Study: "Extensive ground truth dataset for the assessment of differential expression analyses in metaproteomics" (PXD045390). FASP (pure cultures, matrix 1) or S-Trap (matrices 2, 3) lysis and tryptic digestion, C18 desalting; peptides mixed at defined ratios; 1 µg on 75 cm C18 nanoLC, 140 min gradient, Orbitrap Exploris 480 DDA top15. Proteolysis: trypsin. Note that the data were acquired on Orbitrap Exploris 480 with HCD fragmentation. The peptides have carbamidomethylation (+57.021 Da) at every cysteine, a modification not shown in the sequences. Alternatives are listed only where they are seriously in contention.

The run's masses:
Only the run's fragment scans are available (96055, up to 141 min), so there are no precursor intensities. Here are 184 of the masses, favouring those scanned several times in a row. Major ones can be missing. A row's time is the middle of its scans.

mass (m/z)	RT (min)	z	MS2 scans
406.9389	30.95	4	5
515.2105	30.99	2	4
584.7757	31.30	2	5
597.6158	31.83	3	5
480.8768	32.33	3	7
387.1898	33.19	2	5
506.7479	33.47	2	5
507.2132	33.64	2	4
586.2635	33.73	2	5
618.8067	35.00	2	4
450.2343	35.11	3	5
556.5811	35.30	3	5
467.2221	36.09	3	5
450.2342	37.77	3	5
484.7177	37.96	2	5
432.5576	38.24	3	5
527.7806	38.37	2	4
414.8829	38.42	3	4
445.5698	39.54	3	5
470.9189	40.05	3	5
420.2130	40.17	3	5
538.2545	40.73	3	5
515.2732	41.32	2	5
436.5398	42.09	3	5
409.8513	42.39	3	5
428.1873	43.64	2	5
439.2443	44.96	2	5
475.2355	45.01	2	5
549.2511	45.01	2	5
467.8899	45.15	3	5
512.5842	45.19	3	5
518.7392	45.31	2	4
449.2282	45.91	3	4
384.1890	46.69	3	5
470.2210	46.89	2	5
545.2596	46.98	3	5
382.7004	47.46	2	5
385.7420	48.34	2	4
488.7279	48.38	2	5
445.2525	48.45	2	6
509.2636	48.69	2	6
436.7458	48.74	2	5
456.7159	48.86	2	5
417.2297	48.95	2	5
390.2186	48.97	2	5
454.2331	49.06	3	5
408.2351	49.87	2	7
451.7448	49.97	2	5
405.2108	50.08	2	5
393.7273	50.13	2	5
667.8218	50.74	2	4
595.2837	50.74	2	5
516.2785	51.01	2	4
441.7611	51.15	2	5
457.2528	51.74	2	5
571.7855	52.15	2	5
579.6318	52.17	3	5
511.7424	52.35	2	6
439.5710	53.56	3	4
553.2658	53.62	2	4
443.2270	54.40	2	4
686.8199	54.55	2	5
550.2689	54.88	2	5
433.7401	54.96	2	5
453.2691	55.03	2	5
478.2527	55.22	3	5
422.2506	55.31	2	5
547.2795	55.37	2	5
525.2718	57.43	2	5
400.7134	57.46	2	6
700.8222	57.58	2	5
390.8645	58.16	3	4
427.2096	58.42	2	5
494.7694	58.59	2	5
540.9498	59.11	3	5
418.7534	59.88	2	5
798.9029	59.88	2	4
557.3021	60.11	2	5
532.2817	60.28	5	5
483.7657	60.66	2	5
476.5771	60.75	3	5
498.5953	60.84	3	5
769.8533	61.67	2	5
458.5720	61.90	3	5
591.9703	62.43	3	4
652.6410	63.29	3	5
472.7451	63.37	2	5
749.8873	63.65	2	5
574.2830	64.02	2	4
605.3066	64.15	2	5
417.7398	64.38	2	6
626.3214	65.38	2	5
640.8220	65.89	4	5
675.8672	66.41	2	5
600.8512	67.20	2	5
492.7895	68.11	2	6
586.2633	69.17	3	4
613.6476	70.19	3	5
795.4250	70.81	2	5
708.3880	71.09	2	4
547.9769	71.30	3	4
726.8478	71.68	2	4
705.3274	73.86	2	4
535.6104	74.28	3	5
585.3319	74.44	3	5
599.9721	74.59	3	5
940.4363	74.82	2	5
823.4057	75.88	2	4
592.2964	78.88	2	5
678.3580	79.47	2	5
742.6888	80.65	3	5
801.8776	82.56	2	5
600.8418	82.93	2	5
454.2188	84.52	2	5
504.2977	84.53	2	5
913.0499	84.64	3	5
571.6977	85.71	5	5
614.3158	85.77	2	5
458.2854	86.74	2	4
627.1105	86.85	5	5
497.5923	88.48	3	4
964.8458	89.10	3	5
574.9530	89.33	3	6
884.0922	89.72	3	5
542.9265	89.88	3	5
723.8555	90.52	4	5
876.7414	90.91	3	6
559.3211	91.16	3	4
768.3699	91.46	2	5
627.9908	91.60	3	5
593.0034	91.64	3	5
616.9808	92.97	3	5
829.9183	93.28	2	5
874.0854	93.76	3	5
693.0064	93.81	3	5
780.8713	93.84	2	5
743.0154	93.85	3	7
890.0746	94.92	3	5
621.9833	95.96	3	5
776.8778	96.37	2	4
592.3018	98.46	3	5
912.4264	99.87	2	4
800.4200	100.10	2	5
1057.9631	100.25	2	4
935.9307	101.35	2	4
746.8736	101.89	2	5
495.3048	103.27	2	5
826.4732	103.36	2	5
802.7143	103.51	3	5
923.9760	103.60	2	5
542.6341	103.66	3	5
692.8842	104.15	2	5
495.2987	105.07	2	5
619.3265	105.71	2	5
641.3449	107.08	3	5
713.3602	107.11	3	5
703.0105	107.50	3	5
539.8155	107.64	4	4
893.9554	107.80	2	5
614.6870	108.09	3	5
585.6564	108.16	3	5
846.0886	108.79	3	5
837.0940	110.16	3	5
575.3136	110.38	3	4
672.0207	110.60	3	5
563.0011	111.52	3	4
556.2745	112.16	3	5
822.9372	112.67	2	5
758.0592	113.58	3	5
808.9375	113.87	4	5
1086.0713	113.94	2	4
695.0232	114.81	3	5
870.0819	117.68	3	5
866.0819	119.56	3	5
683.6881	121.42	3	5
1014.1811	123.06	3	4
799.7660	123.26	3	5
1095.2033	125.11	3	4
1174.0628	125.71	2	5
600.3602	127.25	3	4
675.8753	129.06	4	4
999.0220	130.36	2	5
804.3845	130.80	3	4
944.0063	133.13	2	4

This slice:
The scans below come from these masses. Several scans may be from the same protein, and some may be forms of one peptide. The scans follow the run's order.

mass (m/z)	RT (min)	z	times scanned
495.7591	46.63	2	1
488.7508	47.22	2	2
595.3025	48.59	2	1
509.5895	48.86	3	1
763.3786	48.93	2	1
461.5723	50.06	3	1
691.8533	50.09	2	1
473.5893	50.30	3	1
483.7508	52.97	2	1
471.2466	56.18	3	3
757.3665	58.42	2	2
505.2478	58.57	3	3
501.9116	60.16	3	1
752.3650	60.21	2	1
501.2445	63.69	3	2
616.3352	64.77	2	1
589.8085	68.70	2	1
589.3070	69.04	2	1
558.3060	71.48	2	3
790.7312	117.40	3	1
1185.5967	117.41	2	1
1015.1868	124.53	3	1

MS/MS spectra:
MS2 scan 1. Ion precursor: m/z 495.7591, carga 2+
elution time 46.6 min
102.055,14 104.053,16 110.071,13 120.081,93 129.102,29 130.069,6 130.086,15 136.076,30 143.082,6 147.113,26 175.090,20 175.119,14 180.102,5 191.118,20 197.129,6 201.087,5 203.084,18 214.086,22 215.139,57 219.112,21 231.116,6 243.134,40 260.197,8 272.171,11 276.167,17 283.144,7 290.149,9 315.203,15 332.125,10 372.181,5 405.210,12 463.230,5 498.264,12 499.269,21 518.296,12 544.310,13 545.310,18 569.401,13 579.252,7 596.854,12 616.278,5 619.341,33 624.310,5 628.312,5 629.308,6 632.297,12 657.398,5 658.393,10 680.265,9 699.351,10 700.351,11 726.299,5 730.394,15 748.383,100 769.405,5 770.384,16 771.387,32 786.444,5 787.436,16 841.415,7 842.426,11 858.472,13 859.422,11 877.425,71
Peak identities: 102.055 [Imm-E], 175.119 [y1], 215.139 [a2], 243.134 [b2], 276.167 [y2], 372.181 [b3], 405.210 [y3], 518.296 [y4], 619.341 [y5], 748.383 [y6], 859.422 [y7-H2O], 877.425 [y7]
Hits:
* IEETLETR | 98%

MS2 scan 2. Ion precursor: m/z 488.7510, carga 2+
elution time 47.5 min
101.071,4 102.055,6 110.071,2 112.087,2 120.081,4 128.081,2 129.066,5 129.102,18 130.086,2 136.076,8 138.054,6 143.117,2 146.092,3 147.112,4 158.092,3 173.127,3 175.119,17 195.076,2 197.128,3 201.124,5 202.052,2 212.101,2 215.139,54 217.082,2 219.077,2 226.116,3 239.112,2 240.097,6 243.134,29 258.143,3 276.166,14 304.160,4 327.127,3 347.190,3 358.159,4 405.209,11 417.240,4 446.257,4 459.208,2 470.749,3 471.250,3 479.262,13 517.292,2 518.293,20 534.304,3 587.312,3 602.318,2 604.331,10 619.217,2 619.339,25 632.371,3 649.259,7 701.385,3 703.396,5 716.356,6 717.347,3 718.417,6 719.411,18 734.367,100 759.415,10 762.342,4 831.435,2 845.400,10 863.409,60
Peak identities: 102.055 [Imm-E], 112.087 [Imm-R-NH3], 158.092 [y1-NH3], 175.119 [y1], 215.139 [a2], 217.082 [internal-DT], 243.134 [b2], 276.166 [y2], 358.159 [b3], 405.209 [y3], 459.208 [b4], 518.293 [y4], 602.318 [y5-NH3], 619.339 [y5], 716.356 [y6-H2O], 717.347 [y6-NH3], 734.367 [y6], 845.400 [y7-H2O], 863.409 [y7]
Hits:
* IEDTLETR | 99%

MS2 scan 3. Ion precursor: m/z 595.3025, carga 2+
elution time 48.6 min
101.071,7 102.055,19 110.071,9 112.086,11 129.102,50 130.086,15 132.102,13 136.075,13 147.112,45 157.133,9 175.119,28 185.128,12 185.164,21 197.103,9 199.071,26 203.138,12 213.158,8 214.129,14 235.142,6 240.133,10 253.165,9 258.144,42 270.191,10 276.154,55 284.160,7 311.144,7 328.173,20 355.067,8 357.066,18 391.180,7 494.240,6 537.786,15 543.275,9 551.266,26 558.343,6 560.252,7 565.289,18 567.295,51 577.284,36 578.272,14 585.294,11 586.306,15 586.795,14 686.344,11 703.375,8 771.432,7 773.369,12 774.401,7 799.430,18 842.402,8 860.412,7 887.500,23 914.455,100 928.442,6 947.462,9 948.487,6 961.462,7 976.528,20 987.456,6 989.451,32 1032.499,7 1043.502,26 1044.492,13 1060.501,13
Peak identities: 102.055 [Imm-E], 112.086 [Imm-R-NH3], 129.102 [y1-H2O], 130.086 [y1-NH3], 147.112 [y1], 258.144 [y2-H2O], 276.154 [y2], 391.180 [y3], 537.786 [y9(2+)], 567.295 [b5-H2O], 585.294 [b5], 586.306 [precursor-H2O(2+)], 586.795 [precursor-NH3(2+)], 686.344 [b6], 771.432 [a7], 799.430 [b7], 914.455 [b8], 1043.502 [b9]
Hits:
* DRLAETLDEK | 90%

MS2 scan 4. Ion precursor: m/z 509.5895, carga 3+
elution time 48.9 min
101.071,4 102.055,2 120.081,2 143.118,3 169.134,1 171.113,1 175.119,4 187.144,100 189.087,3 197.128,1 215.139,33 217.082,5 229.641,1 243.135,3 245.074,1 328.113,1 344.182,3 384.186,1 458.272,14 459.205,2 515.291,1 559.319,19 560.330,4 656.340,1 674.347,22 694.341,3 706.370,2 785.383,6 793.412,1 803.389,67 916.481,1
Peak identities: 102.055 [Imm-E], 120.081 [Imm-F], 175.119 [y1], 189.087 [a2], 217.082 [b2], 694.341 [y6], 793.412 [y7]
Hits:
* SEAFLNAVSGTHHR at M+1 | 75%
* something else | 25%

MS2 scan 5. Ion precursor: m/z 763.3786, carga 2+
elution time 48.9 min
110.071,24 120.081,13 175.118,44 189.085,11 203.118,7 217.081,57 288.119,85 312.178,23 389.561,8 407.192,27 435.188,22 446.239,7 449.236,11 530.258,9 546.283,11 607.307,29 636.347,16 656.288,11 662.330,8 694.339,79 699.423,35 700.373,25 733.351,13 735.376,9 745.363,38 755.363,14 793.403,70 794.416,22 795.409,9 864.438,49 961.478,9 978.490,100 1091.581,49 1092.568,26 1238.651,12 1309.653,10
Peak identities: 110.071 [Imm-H], 120.081 [Imm-F], 175.118 [y1], 189.085 [a2], 217.081 [b2], 288.119 [b3], 312.178 [y2], 407.192 [a4], 435.188 [b4], 446.239 [internal-AFLN], 449.236 [y3], 530.258 [b5-H2O], 546.283 [y10(2+)], 607.307 [y5], 694.339 [y6], 733.351 [b7], 793.403 [y7], 864.438 [y8], 961.478 [y9-NH3], 978.490 [y9], 1091.581 [y10], 1238.651 [y11], 1309.653 [y12]
Hits:
* SEAFLNAVSGTHHR | 99%

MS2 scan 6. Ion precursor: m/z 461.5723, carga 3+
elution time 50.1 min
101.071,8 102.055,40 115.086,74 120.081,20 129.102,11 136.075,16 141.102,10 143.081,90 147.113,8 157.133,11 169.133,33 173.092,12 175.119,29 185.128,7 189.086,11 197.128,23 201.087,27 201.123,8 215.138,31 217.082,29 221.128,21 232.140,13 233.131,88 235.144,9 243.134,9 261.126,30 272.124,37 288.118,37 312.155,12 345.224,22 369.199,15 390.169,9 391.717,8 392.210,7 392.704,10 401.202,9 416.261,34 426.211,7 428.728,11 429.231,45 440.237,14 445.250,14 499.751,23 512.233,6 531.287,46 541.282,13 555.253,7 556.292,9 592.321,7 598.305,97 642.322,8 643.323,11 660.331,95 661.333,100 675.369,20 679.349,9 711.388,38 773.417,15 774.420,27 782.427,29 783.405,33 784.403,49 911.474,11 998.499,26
Peak identities: 102.055 [Imm-E], 115.086 [a2], 143.081 [b2], 175.119 [y1], 232.140 [y2], 272.124 [b3], 288.118 [internal-SEA], 369.199 [y3], 391.717 [y8(2+)], 401.202 [internal-AEIS], 440.237 [y4], 499.751 [y10(2+)], 541.282 [y5], 556.292 [y11(2+)], 598.305 [y6], 711.388 [y7], 782.427 [y8], 911.474 [y9], 998.499 [y10]
Hits:
* AAEISEALGTAHGR | 99%
Further peaks fit a co-eluting peptide: M(+15.99)LEDAGLR/2 at m/z 460.73, with 261.126 [b2], 345.224 [y3], 390.169 [b3], 416.261 [y4], 531.287 [y5], 660.331 [y6], 773.417 [y7]

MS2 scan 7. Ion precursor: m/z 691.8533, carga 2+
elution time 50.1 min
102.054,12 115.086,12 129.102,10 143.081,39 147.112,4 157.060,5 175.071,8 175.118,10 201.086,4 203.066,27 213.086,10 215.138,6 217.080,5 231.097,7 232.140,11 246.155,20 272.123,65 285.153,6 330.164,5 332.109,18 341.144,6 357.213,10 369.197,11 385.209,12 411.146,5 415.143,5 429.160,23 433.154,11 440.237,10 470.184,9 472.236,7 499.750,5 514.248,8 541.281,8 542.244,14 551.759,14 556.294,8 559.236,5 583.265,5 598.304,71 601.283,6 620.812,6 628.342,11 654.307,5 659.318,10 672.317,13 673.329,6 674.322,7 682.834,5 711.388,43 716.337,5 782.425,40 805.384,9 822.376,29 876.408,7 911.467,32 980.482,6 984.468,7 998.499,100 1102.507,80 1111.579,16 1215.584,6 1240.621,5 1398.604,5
Same neutral mass as scan 6, at another charge and at about the same time. The peaks in common include scan 6's y5, y6, y7, y8, y9, y10, y10(2+) and y11(2+).
Peak identities: 102.054 [Imm-E], 115.086 [a2], 143.081 [b2], 175.118 [y1], 201.086 [internal-AE], 217.080 [internal-SE], 232.140 [y2], 272.123 [b3], 330.164 [internal-EIS], 357.213 [a4], 369.197 [y3], 385.209 [b4], 440.237 [y4], 472.236 [b5], 499.750 [y10(2+)], 541.281 [y5], 556.294 [y11(2+)], 583.265 [b6-H2O], 598.304 [y6], 601.283 [b6], 620.812 [y12(2+)], 654.307 [b7-H2O], 672.317 [b7], 711.388 [y7], 782.425 [y8], 911.467 [y9], 980.482 [y10-H2O], 998.499 [y10], 1111.579 [y11], 1240.621 [y12]
Hits:
* AAEISEALGTAHGR | 99%
Further peaks fit a co-eluting peptide: SDETPDSEIPEAGSGKDDAR/3 at m/z 692.64, with 203.066 [b2], 246.155 [y2], 332.109 [b3], 433.154 [b4], 876.408 [y9], 1102.507 [y11]

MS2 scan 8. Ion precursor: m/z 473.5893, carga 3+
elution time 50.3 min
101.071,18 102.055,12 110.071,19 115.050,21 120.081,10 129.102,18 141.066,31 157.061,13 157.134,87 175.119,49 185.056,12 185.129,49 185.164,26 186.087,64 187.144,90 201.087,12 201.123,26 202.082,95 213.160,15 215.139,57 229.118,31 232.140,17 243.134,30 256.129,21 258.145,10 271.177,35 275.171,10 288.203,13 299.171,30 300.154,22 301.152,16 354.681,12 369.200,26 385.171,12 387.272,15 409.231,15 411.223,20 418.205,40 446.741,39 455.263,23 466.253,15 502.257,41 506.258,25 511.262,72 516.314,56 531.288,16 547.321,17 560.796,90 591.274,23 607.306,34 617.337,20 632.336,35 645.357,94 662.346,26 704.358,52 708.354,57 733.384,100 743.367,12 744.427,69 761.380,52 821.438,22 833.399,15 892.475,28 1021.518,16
Peak identities: 102.055 [Imm-E], 110.071 [Imm-H], 115.050 [b2], 175.119 [y1], 186.087 [b3], 232.140 [y2], 271.177 [a4], 299.171 [b4], 300.154 [internal-VEA], 354.681 [y6(2+)], 369.200 [y3], 411.223 [y7(2+)], 446.741 [y8(2+)], 502.257 [y9-H2O(2+)], 506.258 [y4], 511.262 [y9(2+)], 560.796 [y10(2+)], 607.306 [y5], 617.337 [y11(2+)], 708.354 [y6], 821.438 [y7], 892.475 [y8], 1021.518 [y9]
Hits:
* GGALVEALTTHHGR | 99%

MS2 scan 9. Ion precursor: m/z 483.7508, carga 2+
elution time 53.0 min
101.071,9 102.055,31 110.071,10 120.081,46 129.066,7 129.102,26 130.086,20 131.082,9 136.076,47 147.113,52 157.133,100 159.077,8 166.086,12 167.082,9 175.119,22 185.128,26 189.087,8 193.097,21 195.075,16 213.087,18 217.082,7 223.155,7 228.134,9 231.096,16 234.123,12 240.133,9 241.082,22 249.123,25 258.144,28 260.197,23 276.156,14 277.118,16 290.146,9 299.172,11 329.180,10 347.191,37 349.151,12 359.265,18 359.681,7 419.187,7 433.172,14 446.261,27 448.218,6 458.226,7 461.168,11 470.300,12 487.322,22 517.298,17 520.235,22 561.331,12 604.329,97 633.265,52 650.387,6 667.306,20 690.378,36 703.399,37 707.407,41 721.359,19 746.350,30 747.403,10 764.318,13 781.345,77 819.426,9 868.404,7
Peak identities: 101.071 [Imm-Q], 102.055 [a1], 129.102 [y1-H2O], 130.086 [y1-NH3], 136.076 [Imm-Y], 147.113 [y1], 231.096 [a2], 241.082 [b2-H2O], 260.197 [y2], 349.151 [internal-GYQ], 359.265 [y3], 448.218 [internal-GYQV], 461.168 [b4-H2O], 470.300 [y4-NH3], 487.322 [y4], 650.387 [y5], 690.378 [y6-NH3], 707.407 [y6], 819.426 [y7-NH3]
Hits:
* EEGYQVLK at M+1 | 90%
Further peaks fit a co-eluting peptide: AINFTEDR/2 at m/z 483.24, with 175.119 [y1], 185.128 [b2], 290.146 [y2], 299.172 [b3], 419.187 [y3], 520.235 [y4], 667.306 [y5], 781.345 [y6]

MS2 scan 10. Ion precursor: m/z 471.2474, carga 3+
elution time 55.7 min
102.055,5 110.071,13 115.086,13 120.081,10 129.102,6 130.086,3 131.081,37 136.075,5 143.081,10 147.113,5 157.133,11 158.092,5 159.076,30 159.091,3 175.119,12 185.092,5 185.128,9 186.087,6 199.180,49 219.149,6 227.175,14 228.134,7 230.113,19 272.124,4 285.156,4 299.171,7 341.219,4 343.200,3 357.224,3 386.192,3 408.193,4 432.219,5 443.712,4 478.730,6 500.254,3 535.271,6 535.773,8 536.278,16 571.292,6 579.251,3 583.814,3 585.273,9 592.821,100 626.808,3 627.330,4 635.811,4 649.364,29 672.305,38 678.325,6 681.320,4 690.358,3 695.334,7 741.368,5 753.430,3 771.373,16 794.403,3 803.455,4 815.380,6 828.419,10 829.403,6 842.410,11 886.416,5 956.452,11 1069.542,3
Peak identities: 110.071 [Imm-H], 131.081 [a2], 158.092 [y1-NH3], 159.076 [b2], 175.119 [y1], 230.113 [b3], 285.156 [internal-NAV], 299.171 [internal-LNA], 341.219 [internal-LLN], 343.200 [b4], 386.192 [y7(2+)], 478.730 [y9(2+)], 535.271 [y10(2+)], 535.773 [y10(2+) M+1], 585.273 [y5], 627.330 [y12(2+)], 672.305 [y6], 771.373 [y7], 842.410 [y8], 956.452 [y9], 1069.542 [y10]
Hits:
* SAALLNAVSGTHDR | 99%
Further peaks fit a co-eluting peptide: AAEAALAHVESGMR/3 at m/z 471.57, with 143.081 [b2], 272.124 [b3], 579.251 [y5], 678.325 [y6], 815.380 [y7], 886.416 [y8]

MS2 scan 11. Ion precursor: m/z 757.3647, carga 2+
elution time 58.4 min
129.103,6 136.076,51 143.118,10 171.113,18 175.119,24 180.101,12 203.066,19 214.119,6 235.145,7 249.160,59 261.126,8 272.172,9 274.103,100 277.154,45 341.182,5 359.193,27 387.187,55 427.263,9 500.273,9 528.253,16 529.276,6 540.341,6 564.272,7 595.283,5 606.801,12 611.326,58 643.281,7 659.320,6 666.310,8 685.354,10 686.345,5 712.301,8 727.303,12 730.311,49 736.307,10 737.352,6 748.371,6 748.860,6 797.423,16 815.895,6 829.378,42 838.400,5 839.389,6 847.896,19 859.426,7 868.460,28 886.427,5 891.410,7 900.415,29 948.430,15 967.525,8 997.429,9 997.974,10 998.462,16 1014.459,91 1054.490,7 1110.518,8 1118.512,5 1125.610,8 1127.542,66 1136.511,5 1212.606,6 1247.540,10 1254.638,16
Peak identities: 143.118 [internal-AV-CO], 171.113 [internal-AV], 175.119 [y1], 203.066 [b2], 274.103 [b3], 359.193 [a4], 387.187 [b4], 500.273 [b5], 528.253 [y4], 564.272 [y10(2+)], 643.281 [y5], 685.354 [b7], 712.301 [y6-H2O], 730.311 [y6], 829.378 [y7], 900.415 [y8], 997.429 [y9-NH3], 1014.459 [y9], 1110.518 [y10-NH3], 1127.542 [y10]
Hits:
* SDAIINAVSDTHDR | 99%
Further peaks fit a co-eluting peptide: IM(+15.99)EGTVASVPPQGGR/2 at m/z 757.88, with 261.126 [b2], 611.326 [y6], 797.423 [y8], 868.460 [y9], 967.525 [y10], 1254.638 [y13]

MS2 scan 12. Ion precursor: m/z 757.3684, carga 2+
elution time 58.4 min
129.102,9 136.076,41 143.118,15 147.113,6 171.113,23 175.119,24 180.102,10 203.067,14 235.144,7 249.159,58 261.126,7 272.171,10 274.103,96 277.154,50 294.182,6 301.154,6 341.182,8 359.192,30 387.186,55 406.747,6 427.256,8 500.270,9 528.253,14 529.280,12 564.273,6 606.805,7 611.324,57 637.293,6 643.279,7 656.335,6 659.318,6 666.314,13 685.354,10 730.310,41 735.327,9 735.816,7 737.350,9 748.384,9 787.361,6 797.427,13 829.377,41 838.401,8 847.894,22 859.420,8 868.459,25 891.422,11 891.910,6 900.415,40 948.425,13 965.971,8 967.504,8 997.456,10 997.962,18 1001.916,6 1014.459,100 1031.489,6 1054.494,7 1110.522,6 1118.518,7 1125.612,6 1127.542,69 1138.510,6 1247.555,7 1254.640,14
Same precursor as scan 11 and at about the same time. Recurring here: that scan's y4, y5, y6, y7, y8, y9, y10 and y10(2+).
Peak identities: 143.118 [internal-AV-CO], 171.113 [internal-AV], 175.119 [y1], 203.067 [b2], 274.103 [b3], 359.192 [a4], 387.186 [b4], 500.270 [b5], 528.253 [y4], 564.273 [y10(2+)], 643.279 [y5], 656.335 [y12(2+)], 685.354 [b7], 730.310 [y6], 829.377 [y7], 900.415 [y8], 1014.459 [y9], 1110.522 [y10-NH3], 1127.542 [y10]
Hits:
* SDAIINAVSDTHDR | 99%
Further peaks fit a co-eluting peptide: IM(+15.99)EGTVASVPPQGGR/2 at m/z 757.88, with 261.126 [b2], 611.324 [y6], 797.427 [y8], 868.459 [y9], 1254.640 [y13]

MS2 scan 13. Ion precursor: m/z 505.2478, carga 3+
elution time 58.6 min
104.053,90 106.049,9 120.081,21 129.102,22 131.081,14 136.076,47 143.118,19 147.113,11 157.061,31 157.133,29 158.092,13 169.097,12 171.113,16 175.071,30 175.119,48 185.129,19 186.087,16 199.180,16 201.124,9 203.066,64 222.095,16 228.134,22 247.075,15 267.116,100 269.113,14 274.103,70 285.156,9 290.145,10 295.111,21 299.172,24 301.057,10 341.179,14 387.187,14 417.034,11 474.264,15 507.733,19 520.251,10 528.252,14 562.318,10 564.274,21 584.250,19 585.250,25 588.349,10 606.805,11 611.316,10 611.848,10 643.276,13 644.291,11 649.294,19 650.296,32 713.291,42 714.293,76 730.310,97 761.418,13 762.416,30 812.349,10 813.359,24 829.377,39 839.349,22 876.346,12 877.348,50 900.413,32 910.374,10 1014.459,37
The same neutral mass as scan 12, at another charge and at about the same time. Recurring here: that scan's y1, y4, y5, y6, y7, y8, y9 and y10(2+).
Peak identities: 158.092 [y1-NH3], 175.071 [a2], 175.119 [y1], 203.066 [b2], 274.103 [b3], 285.156 [internal-NAV], 290.145 [y2], 299.172 [internal-INA], 387.187 [b4], 507.733 [y9(2+)], 528.252 [y4], 564.274 [y10(2+)], 643.276 [y5], 713.291 [y6-NH3], 730.310 [y6], 812.349 [y7-NH3], 829.377 [y7], 900.413 [y8], 1014.459 [y9]
Hits:
* SDAIINAVSDTHDR | 99%

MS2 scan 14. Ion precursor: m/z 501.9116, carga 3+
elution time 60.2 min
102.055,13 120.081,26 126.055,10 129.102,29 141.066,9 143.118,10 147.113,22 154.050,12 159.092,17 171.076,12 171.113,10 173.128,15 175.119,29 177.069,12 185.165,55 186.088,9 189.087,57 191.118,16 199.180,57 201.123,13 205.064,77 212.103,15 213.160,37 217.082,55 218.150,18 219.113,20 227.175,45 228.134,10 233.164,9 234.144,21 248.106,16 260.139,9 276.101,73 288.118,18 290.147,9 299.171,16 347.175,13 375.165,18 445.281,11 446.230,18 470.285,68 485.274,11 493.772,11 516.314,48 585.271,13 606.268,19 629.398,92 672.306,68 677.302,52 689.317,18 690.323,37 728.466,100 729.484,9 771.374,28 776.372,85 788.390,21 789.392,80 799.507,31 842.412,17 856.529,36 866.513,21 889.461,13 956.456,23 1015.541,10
Peak identities: 102.055 [Imm-E], 120.081 [Imm-F], 175.119 [y1], 189.087 [a2], 217.082 [b2], 288.118 [b3], 290.147 [y2], 585.271 [y5], 672.306 [y6], 771.374 [y7], 842.412 [y8], 956.456 [y9]
Hits:
* SEAFLNAVSGTHDR | 99%
Further peaks fit a co-eluting peptide: M(+15.99)GAVLANIAK/2 at m/z 502.29, with 147.113 [y1], 205.064 [b2], 218.150 [y2], 276.101 [b3], 516.314 [y5], 629.398 [y6], 728.466 [y7], 799.507 [y8], 856.529 [y9]

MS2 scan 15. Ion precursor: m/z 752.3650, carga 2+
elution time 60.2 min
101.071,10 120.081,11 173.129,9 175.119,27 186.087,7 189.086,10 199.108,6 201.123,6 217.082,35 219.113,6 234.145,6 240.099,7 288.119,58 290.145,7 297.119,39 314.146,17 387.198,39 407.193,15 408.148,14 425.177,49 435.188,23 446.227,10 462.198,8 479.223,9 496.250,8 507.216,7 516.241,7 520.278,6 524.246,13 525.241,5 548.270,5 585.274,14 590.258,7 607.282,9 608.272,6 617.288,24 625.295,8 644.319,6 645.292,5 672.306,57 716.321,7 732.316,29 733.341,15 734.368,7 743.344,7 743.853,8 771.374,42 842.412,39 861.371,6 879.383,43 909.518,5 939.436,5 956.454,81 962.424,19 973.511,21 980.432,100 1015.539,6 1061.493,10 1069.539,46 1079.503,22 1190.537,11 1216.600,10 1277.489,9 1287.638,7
Same neutral mass as scan 14, at another charge and at about the same time. Shared peaks include that scan's b3, y1, y2, y5, y6, y7, y8 and y9.
Peak identities: 120.081 [Imm-F], 175.119 [y1], 186.087 [internal-NA], 189.086 [a2], 217.082 [b2], 219.113 [internal-AF], 288.119 [b3], 290.145 [y2], 407.193 [a4], 435.188 [b4], 520.278 [a5], 548.270 [b5], 585.274 [y5], 644.319 [y12(2+)], 645.292 [b6-NH3], 672.306 [y6], 716.321 [b7-NH3], 743.853 [precursor-NH3(2+)], 771.374 [y7], 842.412 [y8], 939.436 [y9-NH3], 956.454 [y9], 1069.539 [y10], 1216.600 [y11], 1287.638 [y12]
Hits:
* SEAFLNAVSGTHDR | 99%

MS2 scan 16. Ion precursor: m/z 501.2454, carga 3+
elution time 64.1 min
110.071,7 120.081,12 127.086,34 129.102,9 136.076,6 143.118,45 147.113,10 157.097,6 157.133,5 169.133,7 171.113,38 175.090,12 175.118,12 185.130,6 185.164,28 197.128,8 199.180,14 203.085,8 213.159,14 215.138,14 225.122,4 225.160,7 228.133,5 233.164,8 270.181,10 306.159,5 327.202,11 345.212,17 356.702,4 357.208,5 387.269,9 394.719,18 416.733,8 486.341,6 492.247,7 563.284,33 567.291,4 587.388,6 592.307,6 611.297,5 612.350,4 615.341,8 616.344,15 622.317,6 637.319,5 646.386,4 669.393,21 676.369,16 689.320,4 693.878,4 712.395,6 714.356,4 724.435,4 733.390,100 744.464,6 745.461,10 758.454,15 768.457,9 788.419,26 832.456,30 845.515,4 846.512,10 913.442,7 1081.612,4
Peak identities: 110.071 [Imm-H], 175.090 [a2], 175.118 [y1], 203.085 [b2], 913.442 [y8]
Hits:
* AMALAMSLNESHAR | 60%
* something else | 40%
Further peaks fit a co-eluting peptide: GLVGIAM(+15.99)PTK/2 at m/z 501.79, with 147.113 [y1], 171.113 [b2], 270.181 [b3], 327.202 [b4], 345.212 [y3], 492.247 [y4], 563.284 [y5], 676.369 [y6], 733.390 [y7], 832.456 [y8]

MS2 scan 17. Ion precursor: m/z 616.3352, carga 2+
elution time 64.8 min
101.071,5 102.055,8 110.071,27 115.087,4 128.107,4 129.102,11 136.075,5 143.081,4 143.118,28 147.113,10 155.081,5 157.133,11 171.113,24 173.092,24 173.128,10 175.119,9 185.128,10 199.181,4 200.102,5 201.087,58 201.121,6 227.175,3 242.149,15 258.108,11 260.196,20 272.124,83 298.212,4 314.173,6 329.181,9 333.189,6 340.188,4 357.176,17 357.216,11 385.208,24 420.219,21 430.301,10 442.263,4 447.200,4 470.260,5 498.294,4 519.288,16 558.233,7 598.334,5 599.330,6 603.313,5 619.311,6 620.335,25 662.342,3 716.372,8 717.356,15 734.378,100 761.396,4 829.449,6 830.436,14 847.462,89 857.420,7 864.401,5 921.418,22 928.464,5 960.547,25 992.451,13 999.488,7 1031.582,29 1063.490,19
Peak identities: 102.055 [Imm-E], 157.133 [internal-AL-CO], 173.092 [a2], 173.128 [internal-TV-CO], 175.119 [y1], 185.128 [internal-AL], 199.181 [internal-LL-CO], 201.087 [b2], 201.121 [internal-TV], 227.175 [internal-LL], 272.124 [b3], 298.212 [internal-ALL], 314.173 [internal-EAL], 329.181 [internal-LNT], 333.189 [y3], 385.208 [b4], 420.219 [y4], 442.263 [internal-LLNT], 498.294 [b5], 519.288 [y5], 603.313 [y6-NH3], 620.335 [y6], 716.372 [y7-H2O], 717.356 [y7-NH3], 734.378 [y7], 829.449 [y8-H2O], 830.436 [y8-NH3], 847.462 [y8], 960.547 [y9], 1031.582 [y10]
Hits:
* AEALLNTVSGTR | 99%
Further peaks fit a co-eluting peptide: AVAAGMNPM(+15.99)DLK/2 at m/z 617.30, with 147.113 [y1], 171.113 [b2], 242.149 [b3], 260.196 [y2], 619.311 [y5], 921.418 [y8], 992.451 [y9], 1063.490 [y10]

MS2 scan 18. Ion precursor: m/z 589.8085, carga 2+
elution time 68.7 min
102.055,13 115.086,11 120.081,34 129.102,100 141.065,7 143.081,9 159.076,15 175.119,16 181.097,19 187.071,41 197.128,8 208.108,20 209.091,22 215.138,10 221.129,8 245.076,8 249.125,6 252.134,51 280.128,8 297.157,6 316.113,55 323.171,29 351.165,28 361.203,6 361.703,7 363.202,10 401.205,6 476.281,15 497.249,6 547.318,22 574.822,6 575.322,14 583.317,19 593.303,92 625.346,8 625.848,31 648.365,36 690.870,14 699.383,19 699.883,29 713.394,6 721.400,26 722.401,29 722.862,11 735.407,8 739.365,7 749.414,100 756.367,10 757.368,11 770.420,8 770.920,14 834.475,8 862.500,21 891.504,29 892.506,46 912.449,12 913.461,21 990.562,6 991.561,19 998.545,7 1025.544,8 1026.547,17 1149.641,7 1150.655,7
Peak identities: 102.055 [Imm-E], 159.076 [a2], 175.119 [y1], 187.071 [b2], 316.113 [b3], 363.202 [y3], 476.281 [y4], 547.318 [y5], 648.365 [y6], 749.414 [y7], 862.500 [y8]
Hits:
* ADEITTALTSR at M+1 | 99%

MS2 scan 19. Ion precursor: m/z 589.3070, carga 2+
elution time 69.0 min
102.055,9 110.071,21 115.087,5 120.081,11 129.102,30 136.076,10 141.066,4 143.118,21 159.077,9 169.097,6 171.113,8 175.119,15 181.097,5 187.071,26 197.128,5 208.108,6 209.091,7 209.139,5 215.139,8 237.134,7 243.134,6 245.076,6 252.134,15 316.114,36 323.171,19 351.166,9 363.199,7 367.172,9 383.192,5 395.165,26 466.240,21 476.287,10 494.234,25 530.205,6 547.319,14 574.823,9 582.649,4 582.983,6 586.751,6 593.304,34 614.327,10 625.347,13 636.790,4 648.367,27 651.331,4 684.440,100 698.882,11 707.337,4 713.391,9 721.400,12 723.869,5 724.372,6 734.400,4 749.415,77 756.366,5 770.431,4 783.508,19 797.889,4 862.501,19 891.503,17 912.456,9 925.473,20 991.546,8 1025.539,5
Peak identities: 102.055 [Imm-E], 159.077 [a2], 175.119 [y1], 187.071 [b2], 316.114 [b3], 363.199 [y3], 476.287 [y4], 547.319 [y5], 648.367 [y6], 749.415 [y7], 862.501 [y8], 991.546 [y9]
Hits:
* ADEITTALTSR | 99%

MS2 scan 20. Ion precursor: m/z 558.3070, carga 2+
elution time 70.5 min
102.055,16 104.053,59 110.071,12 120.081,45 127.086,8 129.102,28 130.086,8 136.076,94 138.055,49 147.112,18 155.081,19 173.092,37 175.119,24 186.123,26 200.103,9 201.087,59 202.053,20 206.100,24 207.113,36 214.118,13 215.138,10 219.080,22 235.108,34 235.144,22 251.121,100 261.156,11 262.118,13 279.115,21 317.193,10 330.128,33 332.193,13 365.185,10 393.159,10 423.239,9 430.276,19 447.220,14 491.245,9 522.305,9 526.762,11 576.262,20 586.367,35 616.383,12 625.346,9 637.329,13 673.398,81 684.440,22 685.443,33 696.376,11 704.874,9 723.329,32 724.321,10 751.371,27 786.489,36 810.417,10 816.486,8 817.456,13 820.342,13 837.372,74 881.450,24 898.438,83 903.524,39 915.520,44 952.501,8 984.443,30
Peak identities: 102.055 [Imm-E], 173.092 [a2], 175.119 [y1], 201.087 [b2], 317.193 [y3], 330.128 [b3], 430.276 [y4], 586.367 [y6], 673.398 [y7], 786.489 [y8], 915.520 [y9]
Hits:
* AEELSGVLAAR | 99%
Further peaks fit a co-eluting peptide: MFNFEDANK/2 at m/z 558.24, with 147.112 [y1], 261.156 [y2], 279.115 [b2], 332.193 [y3], 393.159 [b3], 447.220 [y4], 576.262 [y5], 723.329 [y6], 837.372 [y7], 984.443 [y8]

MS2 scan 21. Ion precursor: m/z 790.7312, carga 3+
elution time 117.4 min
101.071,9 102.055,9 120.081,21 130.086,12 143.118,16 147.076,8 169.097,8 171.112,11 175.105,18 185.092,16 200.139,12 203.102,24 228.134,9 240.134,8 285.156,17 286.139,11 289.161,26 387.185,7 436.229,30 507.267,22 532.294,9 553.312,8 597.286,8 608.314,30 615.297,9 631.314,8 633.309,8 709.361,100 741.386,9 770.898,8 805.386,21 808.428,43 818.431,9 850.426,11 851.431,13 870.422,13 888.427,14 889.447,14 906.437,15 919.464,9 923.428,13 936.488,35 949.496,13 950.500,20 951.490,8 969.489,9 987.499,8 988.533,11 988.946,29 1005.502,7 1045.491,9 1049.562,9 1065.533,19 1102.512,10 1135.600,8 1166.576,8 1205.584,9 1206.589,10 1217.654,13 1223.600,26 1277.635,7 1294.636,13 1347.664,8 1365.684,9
Peak identities: 101.071 [Imm-Q], 102.055 [Imm-E], 120.081 [Imm-F], 143.118 [internal-AV-CO], 171.112 [internal-AV], 175.105 [a2], 185.092 [b2-H2O], 200.139 [internal-QV-CO], 203.102 [b2], 228.134 [internal-QV], 286.139 [b3-H2O], 289.161 [y3], 387.185 [b4-H2O], 436.229 [y4], 507.267 [y5], 608.314 [y6], 615.297 [b6-H2O], 633.309 [b6], 709.361 [y7], 808.428 [y8], 888.427 [b9-H2O], 906.437 [b9], 919.464 [y9-NH3], 936.488 [y9], 987.499 [b10-H2O], 1005.502 [b10], 1065.533 [y10], 1166.576 [y11], 1205.584 [y12-H2O], 1206.589 [y12-H2O M+1], 1223.600 [y12], 1294.636 [y13], 1347.664 [y14-H2O], 1365.684 [y14]
Hits:
* TTTTDLTTAVAAGTEQVTTAFGGR | 99%

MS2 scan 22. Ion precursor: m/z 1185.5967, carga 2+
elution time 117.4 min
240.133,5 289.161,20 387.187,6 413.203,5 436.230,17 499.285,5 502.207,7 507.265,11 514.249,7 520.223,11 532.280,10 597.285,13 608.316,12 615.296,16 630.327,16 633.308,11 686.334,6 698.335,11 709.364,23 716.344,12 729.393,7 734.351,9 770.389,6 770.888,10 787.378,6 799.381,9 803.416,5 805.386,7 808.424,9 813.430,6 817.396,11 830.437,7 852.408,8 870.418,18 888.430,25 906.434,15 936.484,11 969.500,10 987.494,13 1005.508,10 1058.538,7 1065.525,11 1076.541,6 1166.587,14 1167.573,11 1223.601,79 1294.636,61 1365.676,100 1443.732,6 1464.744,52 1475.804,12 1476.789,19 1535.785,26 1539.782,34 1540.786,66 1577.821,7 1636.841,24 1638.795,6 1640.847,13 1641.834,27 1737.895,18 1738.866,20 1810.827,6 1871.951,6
The same neutral mass as scan 21, at another charge and at about the same time. Recurring here: that scan's y7, y8, y9, y10, y11, y12, y13 and y14.
Peak identities: 289.161 [y3], 387.187 [b4-H2O], 436.230 [y4], 502.207 [b5-H2O], 507.265 [y5], 520.223 [b5], 608.316 [y6], 615.296 [b6-H2O], 633.308 [b6], 709.364 [y7], 716.344 [b7-H2O], 734.351 [b7], 808.424 [y8], 817.396 [b8-H2O], 888.430 [b9-H2O], 906.434 [b9], 936.484 [y9], 987.494 [b10-H2O], 1005.508 [b10], 1058.538 [b11-H2O], 1065.525 [y10], 1076.541 [b11], 1166.587 [y11], 1223.601 [y12], 1294.636 [y13], 1365.676 [y14], 1464.744 [y15], 1535.785 [y16], 1636.841 [y17], 1737.895 [y18]
Hits:
* TTTTDLTTAVAAGTEQVTTAFGGR | 99%
Further peaks fit a co-eluting peptide: VSAIQMVTPPAELNLGSEPM(+15.99)LR/2 at m/z 1185.11, with 499.285 [b5], 630.327 [b6], 729.393 [b7], 805.386 [y7], 830.437 [b8], 1539.782 [y14]

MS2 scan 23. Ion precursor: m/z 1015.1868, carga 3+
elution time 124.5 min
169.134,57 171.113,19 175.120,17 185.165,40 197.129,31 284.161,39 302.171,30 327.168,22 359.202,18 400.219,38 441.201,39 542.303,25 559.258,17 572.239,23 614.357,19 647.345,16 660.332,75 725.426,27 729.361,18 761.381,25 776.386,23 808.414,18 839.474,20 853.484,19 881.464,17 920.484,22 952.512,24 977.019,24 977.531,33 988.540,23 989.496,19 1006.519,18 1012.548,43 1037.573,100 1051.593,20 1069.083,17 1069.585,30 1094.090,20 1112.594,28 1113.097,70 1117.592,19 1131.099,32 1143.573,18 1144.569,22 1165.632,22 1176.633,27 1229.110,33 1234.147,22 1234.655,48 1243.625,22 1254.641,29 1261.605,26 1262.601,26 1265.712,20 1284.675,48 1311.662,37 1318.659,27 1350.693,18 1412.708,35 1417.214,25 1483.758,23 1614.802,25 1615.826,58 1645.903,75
Peak identities: 171.113 [b2], 175.120 [y1], 284.161 [internal-STL-H2O], 302.171 [internal-STL], 327.168 [b4-H2O], 400.219 [internal-QSLA], 542.303 [y5-H2O], 559.258 [b6-H2O], 647.345 [y6], 776.386 [y7], 920.484 [y18(2+)], 977.019 [y19(2+)], 988.540 [y9], 1012.548 [y20(2+)], 1069.083 [y21(2+)], 1069.585 [y21(2+) M+1], 1112.594 [y22(2+)], 1113.097 [y22(2+) M+1], 1117.592 [y10], 1176.633 [y23(2+)], 1234.147 [y24(2+)], 1234.655 [y24(2+) M+1], 1254.641 [y11], 1284.675 [y25(2+)], 1311.662 [y12], 1412.708 [y13], 1483.758 [y14], 1614.802 [b17-NH3]
Hits:
* LGSSMTDQSLALATALATGHEVLESTLGNR | 99%

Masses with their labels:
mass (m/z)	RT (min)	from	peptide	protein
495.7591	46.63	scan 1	IEETLETR	Transmembrane protein (Q1MFY1)
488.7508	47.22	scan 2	IEDTLETR	Transmembrane protein (Q1MFY1)
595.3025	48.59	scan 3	DRLAETLDEK	Transmembrane protein (Q1MFY1)
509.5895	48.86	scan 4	SEAFLNAVSGTHHR at M+1 (uncertain)	Transmembrane protein (Q1MFY1), if the peptide is right
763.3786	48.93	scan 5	SEAFLNAVSGTHHR	Transmembrane protein (Q1MFY1)
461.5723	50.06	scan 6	AAEISEALGTAHGR	Transmembrane protein (Q1MFY1)
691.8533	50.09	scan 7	AAEISEALGTAHGR	Transmembrane protein (Q1MFY1)
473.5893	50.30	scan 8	GGALVEALTTHHGR	Transmembrane protein (Q1MFY1)
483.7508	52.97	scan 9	EEGYQVLK at M+1	-
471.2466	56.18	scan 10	SAALLNAVSGTHDR	Transmembrane protein (Q1MFY1)
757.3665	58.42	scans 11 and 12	SDAIINAVSDTHDR	Transmembrane protein (Q1MFY1)
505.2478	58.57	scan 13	SDAIINAVSDTHDR	Transmembrane protein (Q1MFY1)
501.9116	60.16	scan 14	SEAFLNAVSGTHDR	Transmembrane protein (Q1MFY1)
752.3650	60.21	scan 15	SEAFLNAVSGTHDR	Transmembrane protein (Q1MFY1)
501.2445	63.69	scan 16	AMALAMSLNESHAR (uncertain)	Transmembrane protein (Q1MFY1), if the peptide is right
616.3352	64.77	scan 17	AEALLNTVSGTR	Transmembrane protein (Q1MFY1)
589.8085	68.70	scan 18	ADEITTALTSR at M+1	Transmembrane protein (Q1MFY1)
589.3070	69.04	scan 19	ADEITTALTSR	Transmembrane protein (Q1MFY1)
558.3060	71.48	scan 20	AEELSGVLAAR	Transmembrane protein (Q1MFY1)
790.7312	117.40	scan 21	TTTTDLTTAVAAGTEQVTTAFGGR	Transmembrane protein (Q1MFY1)
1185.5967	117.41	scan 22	TTTTDLTTAVAAGTEQVTTAFGGR	Transmembrane protein (Q1MFY1)
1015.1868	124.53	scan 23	LGSSMTDQSLALATALATGHEVLESTLGNR	Transmembrane protein (Q1MFY1)

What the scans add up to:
- Scans 1, 2, 3, 5, 6, 7, 8, 10, 11, 12, 13, 14, 15, 17, 18, 19, 20, 21, 22 and 23: 14 peptides of Transmembrane protein (RL2654, Q1MFY1, Rhizobium johnstonii). These scans cover residues 531-571, 614-662, 671-684, 693-714, 729-750, 781-794, 825-836 and 861-882 of its 2375 residues. Scans 4 and 16 may belong here too.